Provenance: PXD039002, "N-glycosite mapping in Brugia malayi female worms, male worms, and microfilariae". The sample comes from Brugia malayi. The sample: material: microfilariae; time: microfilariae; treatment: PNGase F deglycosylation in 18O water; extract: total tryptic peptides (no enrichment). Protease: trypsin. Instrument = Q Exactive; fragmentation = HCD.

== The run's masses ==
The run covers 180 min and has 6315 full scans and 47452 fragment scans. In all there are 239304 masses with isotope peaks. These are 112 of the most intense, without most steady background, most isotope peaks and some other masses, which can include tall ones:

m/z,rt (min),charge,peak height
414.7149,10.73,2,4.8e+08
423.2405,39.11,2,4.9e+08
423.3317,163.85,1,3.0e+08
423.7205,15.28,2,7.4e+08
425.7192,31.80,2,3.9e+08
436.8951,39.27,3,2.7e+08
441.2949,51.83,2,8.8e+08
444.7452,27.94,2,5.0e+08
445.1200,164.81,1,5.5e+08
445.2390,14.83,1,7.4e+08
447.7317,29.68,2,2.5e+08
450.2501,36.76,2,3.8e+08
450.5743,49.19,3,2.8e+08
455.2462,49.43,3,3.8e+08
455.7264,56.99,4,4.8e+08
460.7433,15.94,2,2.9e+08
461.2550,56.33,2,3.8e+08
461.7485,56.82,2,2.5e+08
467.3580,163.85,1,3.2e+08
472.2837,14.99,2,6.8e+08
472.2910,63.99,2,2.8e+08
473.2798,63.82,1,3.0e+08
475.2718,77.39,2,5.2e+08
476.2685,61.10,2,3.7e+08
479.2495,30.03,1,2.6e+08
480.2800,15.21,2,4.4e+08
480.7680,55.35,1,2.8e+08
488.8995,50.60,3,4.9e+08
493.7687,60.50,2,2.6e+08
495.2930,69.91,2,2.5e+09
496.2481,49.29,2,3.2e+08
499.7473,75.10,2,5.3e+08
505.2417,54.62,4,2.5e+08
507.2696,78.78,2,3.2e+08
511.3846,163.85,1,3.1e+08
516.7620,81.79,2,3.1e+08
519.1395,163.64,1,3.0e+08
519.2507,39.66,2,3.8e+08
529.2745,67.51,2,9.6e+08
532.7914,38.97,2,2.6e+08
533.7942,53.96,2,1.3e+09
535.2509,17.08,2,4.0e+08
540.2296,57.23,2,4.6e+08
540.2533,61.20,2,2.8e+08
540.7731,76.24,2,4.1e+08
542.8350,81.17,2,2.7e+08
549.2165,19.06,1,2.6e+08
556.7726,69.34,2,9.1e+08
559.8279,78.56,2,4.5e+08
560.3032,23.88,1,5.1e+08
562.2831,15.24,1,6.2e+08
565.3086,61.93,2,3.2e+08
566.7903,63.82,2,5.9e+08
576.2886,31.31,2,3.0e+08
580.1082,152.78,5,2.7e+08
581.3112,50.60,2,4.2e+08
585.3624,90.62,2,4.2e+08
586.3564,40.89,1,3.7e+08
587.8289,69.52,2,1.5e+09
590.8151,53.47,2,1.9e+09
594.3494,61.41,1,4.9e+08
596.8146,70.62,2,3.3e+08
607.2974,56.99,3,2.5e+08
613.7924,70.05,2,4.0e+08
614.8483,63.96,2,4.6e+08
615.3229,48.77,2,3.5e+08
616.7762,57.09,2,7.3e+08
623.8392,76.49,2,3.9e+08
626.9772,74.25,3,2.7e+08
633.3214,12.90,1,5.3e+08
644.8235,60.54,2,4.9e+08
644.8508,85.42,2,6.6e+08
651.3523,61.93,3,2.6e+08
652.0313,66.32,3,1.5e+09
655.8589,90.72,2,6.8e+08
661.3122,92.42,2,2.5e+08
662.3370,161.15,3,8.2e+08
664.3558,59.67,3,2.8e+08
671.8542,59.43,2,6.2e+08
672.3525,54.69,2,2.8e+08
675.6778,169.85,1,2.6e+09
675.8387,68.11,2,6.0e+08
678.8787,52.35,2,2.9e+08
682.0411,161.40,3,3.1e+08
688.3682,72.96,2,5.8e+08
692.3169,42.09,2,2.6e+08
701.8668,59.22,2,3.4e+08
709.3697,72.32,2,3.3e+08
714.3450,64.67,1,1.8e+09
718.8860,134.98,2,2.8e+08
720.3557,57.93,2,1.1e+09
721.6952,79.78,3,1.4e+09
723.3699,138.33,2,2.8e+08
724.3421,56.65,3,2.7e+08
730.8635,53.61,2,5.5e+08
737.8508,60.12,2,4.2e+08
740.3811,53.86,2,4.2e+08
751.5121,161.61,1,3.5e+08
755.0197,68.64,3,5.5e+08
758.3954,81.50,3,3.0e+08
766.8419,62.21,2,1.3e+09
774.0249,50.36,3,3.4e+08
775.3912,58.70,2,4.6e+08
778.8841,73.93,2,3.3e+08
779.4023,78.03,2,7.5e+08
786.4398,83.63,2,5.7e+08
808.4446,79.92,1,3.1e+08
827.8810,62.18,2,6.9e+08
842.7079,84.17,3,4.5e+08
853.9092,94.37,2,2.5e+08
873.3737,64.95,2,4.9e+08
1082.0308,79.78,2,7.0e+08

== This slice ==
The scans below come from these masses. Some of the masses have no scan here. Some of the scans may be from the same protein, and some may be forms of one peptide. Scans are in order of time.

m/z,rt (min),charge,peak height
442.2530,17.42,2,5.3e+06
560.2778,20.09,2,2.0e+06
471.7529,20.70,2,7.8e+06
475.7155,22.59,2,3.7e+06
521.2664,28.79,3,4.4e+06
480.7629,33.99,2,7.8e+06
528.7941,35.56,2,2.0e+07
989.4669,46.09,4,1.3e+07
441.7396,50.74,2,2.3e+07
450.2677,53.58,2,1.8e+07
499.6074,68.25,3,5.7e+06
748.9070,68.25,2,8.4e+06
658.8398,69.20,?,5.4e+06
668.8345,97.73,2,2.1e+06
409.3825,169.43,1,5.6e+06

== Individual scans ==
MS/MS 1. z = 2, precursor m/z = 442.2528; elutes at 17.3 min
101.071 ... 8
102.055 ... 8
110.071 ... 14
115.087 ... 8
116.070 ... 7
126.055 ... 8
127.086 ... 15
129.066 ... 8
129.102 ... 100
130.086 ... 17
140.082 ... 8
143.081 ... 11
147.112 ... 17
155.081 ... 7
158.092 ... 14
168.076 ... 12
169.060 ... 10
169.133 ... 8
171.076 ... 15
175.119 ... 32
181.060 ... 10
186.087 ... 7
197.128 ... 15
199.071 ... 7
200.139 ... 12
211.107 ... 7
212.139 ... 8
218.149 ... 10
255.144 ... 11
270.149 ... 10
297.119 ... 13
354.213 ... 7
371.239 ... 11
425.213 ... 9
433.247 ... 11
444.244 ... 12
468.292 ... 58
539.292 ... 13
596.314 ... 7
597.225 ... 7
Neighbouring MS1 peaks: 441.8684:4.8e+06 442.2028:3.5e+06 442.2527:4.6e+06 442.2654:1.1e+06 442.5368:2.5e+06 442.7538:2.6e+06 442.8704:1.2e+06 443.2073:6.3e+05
Candidate: ESAKPPVR, 90%
Ion assignments: y4 468.292, y1 175.119, y1-NH3 158.092, parent-H2O^2 433.247, y3 371.239, a1 102.055, y3-NH3 354.213, b2-H2O 199.071

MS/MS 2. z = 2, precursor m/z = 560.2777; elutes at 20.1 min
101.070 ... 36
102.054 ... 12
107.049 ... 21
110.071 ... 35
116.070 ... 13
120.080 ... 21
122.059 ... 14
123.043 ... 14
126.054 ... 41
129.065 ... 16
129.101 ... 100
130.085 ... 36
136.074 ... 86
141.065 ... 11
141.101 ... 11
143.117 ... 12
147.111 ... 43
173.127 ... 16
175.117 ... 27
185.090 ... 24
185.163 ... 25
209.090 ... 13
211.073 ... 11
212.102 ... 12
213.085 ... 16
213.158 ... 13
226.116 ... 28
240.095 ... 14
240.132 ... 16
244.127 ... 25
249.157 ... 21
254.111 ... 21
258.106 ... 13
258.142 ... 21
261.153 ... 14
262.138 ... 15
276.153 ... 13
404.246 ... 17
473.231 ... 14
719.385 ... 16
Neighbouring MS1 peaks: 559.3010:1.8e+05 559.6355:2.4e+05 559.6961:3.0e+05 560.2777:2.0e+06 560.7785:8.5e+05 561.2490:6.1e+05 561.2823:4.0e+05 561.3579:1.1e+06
Candidate: [Acetyl]-TQETVDKEK, 50%
Ion assignments: y1-H2O 129.101, y1 147.111, Q immonium 101.070, y1-NH3 130.085, a2 244.127, b2-H2O 254.111, y2-H2O 258.142, y3 404.246, y6 719.385, a1 116.070, y2 276.153, E immonium 102.054

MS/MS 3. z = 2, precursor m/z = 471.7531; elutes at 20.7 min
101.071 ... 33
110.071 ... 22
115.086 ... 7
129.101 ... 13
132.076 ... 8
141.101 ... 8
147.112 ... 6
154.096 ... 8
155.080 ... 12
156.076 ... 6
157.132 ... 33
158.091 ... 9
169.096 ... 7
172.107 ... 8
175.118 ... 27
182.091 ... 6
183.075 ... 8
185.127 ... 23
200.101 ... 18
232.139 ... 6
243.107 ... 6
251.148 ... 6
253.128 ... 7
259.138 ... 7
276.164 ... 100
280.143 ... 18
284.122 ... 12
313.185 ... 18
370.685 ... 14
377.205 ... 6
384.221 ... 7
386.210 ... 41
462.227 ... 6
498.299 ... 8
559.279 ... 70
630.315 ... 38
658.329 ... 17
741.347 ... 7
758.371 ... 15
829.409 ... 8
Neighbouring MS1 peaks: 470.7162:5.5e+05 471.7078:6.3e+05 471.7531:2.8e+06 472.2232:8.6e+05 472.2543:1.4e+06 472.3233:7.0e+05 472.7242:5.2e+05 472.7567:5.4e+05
Candidate: LAQAPADTR, 99%
Ion assignments: y2 276.164, y5 559.279, y6 630.315, a2 157.132, Q immonium 101.071, y1 175.118, b2 185.127, y5^2 280.143, AQ internal 200.101, b3 313.185, y7 758.371, y7-H2O^2 370.685, PAD internal 284.122, y1-NH3 158.091, AP-CO internal 141.101, AQ-CO internal 172.107, y8 829.409, y2-NH3 259.138, y7-NH3 741.347, AP internal 169.096, b4 384.221, y4 462.227

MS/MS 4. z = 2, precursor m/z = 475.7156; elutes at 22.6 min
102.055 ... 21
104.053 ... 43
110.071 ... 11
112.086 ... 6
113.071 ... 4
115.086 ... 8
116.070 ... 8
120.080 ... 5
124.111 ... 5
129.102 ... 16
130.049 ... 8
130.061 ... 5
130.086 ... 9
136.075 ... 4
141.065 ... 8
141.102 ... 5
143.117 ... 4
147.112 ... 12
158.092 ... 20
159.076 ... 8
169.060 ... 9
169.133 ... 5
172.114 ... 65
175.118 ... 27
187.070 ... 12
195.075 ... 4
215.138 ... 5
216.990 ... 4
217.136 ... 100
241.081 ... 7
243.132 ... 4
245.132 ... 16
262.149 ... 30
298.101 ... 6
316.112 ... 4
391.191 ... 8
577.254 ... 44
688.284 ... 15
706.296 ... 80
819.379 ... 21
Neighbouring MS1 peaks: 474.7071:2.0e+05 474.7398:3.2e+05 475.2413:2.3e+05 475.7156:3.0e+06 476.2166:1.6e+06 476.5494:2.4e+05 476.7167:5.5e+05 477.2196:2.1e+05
Candidate: MLEGEESR, 99%
Ion assignments: a2 217.136, y6 706.296, y5 577.254, M immonium 104.053, y2 262.149, y1 175.118, y7 819.379, E immonium 102.055, y1-NH3 158.092, b2 245.132, y6-H2O 688.284, EG internal 187.070, EG-H2O internal 169.060, EG-CO internal 159.076, y3 391.191, R-NH3 immonium 112.086, EGE-H2O internal 298.101, LE-CO internal 215.138, LE internal 243.132, EGE internal 316.112

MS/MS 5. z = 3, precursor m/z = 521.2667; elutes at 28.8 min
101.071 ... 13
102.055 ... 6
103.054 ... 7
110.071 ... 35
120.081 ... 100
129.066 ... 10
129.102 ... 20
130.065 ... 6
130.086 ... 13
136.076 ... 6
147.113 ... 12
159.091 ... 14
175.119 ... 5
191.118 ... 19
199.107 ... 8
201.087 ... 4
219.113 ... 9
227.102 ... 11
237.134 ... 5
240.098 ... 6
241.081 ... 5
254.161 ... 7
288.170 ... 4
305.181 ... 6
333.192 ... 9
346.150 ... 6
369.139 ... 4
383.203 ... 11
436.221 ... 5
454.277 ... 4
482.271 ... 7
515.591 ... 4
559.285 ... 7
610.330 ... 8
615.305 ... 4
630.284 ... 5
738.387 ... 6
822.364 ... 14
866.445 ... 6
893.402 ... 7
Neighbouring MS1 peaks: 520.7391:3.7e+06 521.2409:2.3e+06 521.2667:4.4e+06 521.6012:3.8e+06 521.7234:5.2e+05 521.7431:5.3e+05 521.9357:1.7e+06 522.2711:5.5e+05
Candidate: RPEVQQQHPEWK, 99%
Ion assignments: H immonium 110.071, y1-H2O 129.102, W immonium 159.091, y1-NH3 130.086, Q immonium 101.071, y1 147.113, b3 383.203, y2 333.192, b5 610.330, b4 482.271, b2 254.161, y4 559.285, E immonium 102.055, b7 866.445, b6 738.387, b2-NH3 237.134, b10^2 615.305, a4 454.277, parent-NH3^3 515.591
Another precursor seems to contribute: FAEEQMGTK (2+), giving b2 219.113, y3 305.181, y4 436.221, y7 822.364, y8 893.402

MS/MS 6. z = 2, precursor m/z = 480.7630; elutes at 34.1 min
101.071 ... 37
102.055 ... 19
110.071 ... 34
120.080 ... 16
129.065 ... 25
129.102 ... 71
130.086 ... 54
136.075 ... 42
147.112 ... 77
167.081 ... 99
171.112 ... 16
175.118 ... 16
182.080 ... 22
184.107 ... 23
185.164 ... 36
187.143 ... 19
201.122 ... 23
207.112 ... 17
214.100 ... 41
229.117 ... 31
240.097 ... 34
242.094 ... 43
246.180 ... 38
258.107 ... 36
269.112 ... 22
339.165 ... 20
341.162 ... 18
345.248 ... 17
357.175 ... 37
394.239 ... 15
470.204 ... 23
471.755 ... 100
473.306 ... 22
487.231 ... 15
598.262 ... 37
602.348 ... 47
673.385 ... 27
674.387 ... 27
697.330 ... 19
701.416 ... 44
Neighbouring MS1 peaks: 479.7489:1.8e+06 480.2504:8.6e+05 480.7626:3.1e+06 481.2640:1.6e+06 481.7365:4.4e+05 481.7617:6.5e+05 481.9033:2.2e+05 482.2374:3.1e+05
Candidate: QMVEQVVK, 99%
Ion assignments: parent-H2O^2 471.755, y1 147.112, y1-H2O 129.102, y1-NH3 130.086, y5 602.348, y6 701.416, b2-H2O 242.094, y2 246.180, a1 101.071, b5-H2O 598.262, VEQ internal 357.175, EQ internal 258.107, EQ-H2O internal 240.097, VE internal 229.117, b4-H2O 470.204, VE-CO internal 201.122, y4 473.306, VEQ-H2O internal 339.165, E immonium 102.055, b6-H2O 697.330, b3-H2O 341.162, y3 345.248

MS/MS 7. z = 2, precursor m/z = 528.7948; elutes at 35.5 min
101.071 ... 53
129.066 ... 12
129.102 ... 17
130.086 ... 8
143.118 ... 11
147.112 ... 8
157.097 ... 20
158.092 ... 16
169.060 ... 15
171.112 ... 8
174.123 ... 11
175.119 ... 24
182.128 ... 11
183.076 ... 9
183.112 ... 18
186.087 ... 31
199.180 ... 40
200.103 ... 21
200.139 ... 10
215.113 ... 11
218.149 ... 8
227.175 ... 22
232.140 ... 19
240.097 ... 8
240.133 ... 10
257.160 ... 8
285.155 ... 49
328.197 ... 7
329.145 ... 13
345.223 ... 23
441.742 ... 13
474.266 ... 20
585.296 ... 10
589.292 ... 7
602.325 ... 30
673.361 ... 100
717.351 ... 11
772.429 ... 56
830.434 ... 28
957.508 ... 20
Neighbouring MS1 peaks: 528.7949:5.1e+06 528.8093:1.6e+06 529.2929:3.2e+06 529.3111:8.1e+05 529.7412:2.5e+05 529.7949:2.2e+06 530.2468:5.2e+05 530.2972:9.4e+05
Candidate: VGQVAQELGR, 99%
Ion assignments: y6 673.361, y7 772.429, Q immonium 101.071, b3 285.155, GQ internal 186.087, y5 602.325, y1 175.119, y3 345.223, AQ internal 200.103, y9 957.508, y4 474.266, b2 157.097, y2 232.140, a2 129.102, y1-NH3 158.092, y8-H2O^2 441.742, AQE internal 329.145, y2-NH3 215.113, VA-CO internal 143.118, y5-NH3 585.296, VA internal 171.112, a3 257.160, y3-NH3 328.197

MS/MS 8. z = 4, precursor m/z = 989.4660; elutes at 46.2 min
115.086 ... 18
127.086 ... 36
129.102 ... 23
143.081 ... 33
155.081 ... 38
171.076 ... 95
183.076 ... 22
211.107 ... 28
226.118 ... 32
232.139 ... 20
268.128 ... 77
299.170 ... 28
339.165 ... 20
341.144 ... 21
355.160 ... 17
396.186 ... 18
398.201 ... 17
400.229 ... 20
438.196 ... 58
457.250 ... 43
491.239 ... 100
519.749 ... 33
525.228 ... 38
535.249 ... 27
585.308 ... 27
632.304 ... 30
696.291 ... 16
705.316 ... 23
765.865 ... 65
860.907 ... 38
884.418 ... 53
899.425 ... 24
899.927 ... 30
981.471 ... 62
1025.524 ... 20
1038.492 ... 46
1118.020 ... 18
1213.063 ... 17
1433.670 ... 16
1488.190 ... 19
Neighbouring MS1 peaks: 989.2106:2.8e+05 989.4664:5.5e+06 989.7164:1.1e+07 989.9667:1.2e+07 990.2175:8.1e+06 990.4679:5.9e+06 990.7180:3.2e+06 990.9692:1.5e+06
Candidate: unassigned

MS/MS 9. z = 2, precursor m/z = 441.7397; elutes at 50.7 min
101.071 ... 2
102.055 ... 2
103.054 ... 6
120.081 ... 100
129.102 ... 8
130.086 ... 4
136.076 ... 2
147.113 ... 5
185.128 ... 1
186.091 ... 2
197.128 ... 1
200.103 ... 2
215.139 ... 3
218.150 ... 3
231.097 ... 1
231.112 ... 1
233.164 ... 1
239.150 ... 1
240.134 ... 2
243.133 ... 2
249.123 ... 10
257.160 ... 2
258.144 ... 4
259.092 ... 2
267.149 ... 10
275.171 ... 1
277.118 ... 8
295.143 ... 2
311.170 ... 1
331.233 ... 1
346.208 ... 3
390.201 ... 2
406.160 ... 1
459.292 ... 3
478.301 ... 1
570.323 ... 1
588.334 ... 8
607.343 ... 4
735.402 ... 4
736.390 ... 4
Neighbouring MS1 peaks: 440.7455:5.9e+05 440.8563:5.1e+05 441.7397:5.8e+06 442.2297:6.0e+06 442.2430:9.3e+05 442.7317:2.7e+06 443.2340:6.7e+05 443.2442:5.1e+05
Candidate: FFELAQK, 99%
Ion assignments: F immonium 120.081, a2 267.149, y1-H2O 129.102, y5 588.334, y1 147.113, y2-NH3 258.144, y1-NH3 130.086, y6 735.402, EL-CO internal 215.139, y3 346.208, y4 459.292, y2-H2O 257.160, b2 295.143, FEL internal 390.201, E immonium 102.055, Q immonium 101.071, AQ internal 200.103, EL internal 243.133, y5-H2O 570.323, y2 275.171, LA internal 185.128
Another precursor seems to contribute: FEEFLAK (2+), giving y2 218.150, b2 277.118, y3 331.233, b3 406.160, y4 478.301, y5 607.343, y6 736.390

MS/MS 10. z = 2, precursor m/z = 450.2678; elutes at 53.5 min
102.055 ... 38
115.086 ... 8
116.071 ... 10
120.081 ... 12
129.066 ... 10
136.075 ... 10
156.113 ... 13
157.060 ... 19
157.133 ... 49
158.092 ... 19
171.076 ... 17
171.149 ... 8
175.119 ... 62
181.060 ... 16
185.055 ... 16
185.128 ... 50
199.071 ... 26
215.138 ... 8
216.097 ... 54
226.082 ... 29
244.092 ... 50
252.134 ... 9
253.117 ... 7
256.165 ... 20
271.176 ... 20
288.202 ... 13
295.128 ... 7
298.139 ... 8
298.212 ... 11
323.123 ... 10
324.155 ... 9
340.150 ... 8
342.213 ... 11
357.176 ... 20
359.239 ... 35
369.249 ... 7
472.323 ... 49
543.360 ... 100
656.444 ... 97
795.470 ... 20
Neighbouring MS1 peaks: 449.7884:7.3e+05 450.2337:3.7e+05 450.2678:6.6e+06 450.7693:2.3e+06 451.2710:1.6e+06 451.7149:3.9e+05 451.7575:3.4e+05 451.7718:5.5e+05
Candidate: NELALAIR, 99%
Ion assignments: y5 543.360, y6 656.444, y1 175.119, a2 216.097, LA internal 185.128, b2 244.092, y4 472.323, LA-CO internal 157.133, E immonium 102.055, y3 359.239, b2-H2O 226.082, y2-NH3 271.176, ALA internal 256.165, b3 357.176, y1-NH3 158.092, y2 288.202, y3-NH3 342.213, LAL internal 298.212, b3-NH3 340.150, LALA internal 369.249

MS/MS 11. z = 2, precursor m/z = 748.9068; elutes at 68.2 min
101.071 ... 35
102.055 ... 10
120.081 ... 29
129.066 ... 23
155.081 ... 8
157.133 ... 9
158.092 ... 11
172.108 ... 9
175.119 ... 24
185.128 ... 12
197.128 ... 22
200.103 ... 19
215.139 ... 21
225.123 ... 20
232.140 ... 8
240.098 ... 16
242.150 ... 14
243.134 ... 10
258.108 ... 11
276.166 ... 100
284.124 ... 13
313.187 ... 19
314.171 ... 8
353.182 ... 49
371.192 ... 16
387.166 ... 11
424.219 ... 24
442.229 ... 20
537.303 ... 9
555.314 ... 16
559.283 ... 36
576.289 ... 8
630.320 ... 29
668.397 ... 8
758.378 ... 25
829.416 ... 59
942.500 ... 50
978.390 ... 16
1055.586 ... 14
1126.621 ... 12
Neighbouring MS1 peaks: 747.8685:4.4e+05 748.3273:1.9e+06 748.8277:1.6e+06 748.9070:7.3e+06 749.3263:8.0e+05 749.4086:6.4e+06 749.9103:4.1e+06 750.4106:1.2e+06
Against scan 3, the neutral mass is about 554.31 Da heavier. Shared peaks include that scan's y1, y2, y5, y6, y7 and y8.
Candidate: ELQALLAQAPADTR, 99%
Ion assignments: y2 276.166, y8 829.416, y9 942.500, b3-H2O 353.182, y5 559.283, Q immonium 101.071, y6 630.320, y7 758.378, y1 175.119, b4-H2O 424.219, a2 215.139, b4 442.229, b2-H2O 225.123, QA internal 200.103, LQA internal 313.187, b3 371.192, b5 555.314, LQ internal 242.150, y10 1055.586, PAD internal 284.124, AL internal 185.128, y11 1126.621, y1-NH3 158.092, a1 102.055, b2 243.134, AL-CO internal 157.133, b5-H2O 537.303, QA-CO internal 172.108, b6 668.397

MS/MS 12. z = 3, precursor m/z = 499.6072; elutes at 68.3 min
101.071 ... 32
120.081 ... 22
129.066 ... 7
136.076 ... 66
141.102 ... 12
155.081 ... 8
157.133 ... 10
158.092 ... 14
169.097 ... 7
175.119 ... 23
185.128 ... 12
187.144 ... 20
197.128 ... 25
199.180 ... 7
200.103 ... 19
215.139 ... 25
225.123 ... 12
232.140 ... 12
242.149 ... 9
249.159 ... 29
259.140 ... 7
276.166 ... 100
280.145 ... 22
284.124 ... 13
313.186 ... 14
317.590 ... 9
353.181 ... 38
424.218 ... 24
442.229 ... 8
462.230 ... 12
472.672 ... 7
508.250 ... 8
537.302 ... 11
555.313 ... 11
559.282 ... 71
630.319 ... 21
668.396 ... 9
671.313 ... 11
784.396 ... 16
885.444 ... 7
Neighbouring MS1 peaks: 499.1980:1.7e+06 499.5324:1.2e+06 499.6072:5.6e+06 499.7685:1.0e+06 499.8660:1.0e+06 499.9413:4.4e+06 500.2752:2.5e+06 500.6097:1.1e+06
Same neutral mass as scan 11, at another charge and at about the same time. Recurring here: scan 11's b4, b5, b6, y1, y2, y5 and y6.
Candidate: ELQALLAQAPADTR, 99%
Ion assignments: y2 276.166, y5 559.282, b3-H2O 353.181, Q immonium 101.071, a2 215.139, b4-H2O 424.218, y1 175.119, y5^2 280.145, y6 630.319, QA internal 200.103, LQA internal 313.186, y1-NH3 158.092, PAD internal 284.124, AP-CO internal 141.102, AL internal 185.128, y4 462.230, b2-H2O 225.123, b5-H2O 537.302, b5 555.313, AL-CO internal 157.133, LQ internal 242.149, b6 668.396, b4 442.229, y2-NH3 259.140, AP internal 169.097

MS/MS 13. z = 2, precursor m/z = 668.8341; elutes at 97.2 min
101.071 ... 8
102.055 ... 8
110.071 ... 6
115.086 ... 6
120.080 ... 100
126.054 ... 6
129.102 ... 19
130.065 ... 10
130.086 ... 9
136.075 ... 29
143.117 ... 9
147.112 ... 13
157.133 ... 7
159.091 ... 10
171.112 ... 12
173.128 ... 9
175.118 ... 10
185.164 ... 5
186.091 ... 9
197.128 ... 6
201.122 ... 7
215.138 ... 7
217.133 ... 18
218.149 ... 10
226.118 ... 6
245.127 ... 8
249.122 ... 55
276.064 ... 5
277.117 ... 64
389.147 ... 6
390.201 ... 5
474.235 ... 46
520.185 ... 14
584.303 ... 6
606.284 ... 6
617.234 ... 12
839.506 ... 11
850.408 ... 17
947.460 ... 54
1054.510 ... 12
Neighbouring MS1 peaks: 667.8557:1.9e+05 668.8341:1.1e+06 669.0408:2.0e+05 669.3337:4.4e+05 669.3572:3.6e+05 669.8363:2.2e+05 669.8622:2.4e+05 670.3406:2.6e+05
Candidate: FEIPPFC[Carbamidomethyl]DLAK, 99%
Ion assignments: F immonium 120.080, b2 277.117, a2 249.122, y8 947.460, y8^2 474.235, y1-H2O 129.102, PF-CO internal 217.133, y7 850.408, PFC[Carbamidomethyl]D internal 520.185, y1 147.112, PPFC[Carbamidomethyl]D internal 617.234, y2 218.149, y1-NH3 130.086, E immonium 102.055, PF internal 245.127, y2-NH3 201.122, b5 584.303, C[Carbamidomethyl]DL internal 389.147, y5 606.284, C[Carbamidomethyl]D internal 276.064, b3 390.201

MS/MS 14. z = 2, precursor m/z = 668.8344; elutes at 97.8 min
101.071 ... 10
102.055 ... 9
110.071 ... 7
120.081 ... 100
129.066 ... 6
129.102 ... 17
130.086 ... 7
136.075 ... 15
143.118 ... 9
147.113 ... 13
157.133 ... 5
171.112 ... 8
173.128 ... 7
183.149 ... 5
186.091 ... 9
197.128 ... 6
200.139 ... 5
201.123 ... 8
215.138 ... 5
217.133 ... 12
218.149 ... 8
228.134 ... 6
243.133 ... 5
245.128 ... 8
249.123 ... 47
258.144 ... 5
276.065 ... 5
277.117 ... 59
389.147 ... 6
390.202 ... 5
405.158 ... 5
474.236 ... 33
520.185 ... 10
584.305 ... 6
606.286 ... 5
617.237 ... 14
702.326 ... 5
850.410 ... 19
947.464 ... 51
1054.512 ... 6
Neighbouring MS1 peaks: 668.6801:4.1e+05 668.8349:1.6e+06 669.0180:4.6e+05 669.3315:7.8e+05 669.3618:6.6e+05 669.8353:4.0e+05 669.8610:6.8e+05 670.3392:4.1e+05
Same precursor as scan 13. Shared peaks include scan 13's b3, b5, y1, y2, y5, y7, y8 and y8^2.
Candidate: FEIPPFC[Carbamidomethyl]DLAK, 99%
Ion assignments: F immonium 120.081, b2 277.117, y8 947.464, a2 249.123, y8^2 474.236, y7 850.410, y1-H2O 129.102, PPFC[Carbamidomethyl]D internal 617.237, y1 147.113, PF-CO internal 217.133, PFC[Carbamidomethyl]D internal 520.185, E immonium 102.055, PF internal 245.128, y2 218.149, y2-NH3 201.123, y1-NH3 130.086, b5 584.305, C[Carbamidomethyl]DL internal 389.147, C[Carbamidomethyl]D internal 276.065, y5 606.286, EI-CO internal 215.138, y2-H2O 200.139, b3 390.202, EI internal 243.133, PFC[Carbamidomethyl] internal 405.158

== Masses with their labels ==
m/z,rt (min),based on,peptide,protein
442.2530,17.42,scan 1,ESAKPPVR,bma-hmg-1.2
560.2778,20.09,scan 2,[Acetyl]-TQETVDKEK (uncertain),"bma-praf-3, if the peptide is right"
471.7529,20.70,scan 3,LAQAPADTR,bma-ifb-1
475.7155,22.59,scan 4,MLEGEESR,bma-ifb-1
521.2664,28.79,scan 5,RPEVQQQHPEWK,bma-hmg-1.2
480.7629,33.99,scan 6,QMVEQVVK,bma-ifb-1
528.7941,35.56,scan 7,VGQVAQELGR,bma-hmg-1.2
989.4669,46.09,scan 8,unknown,-
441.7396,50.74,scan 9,FFELAQK,bma-hmg-1.2
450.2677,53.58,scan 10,NELALAIR,bma-ifb-1
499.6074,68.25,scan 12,ELQALLAQAPADTR,bma-ifb-1
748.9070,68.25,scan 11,ELQALLAQAPADTR,bma-ifb-1
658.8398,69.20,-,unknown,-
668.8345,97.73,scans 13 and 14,FEIPPFC[Carbamidomethyl]DLAK,bma-praf-3
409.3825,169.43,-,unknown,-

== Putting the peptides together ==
- Scans 1, 5, 7 and 9: 4 peptides of BMA-HMG-1.2 (bma-hmg-1.2, A0A0J9Y0V3). These scans cover residues 3-10, 60-66 and 112-133 of its 217 residues.
- Scans 3, 4, 6, 10, 11 and 12: 5 peptides of BMA-IFB-1, isoform b (bma-ifb-1, A0A0J9XVJ6). These scans cover residues 269-282, 287-294, 427-434 and 439-446 of its 591 residues.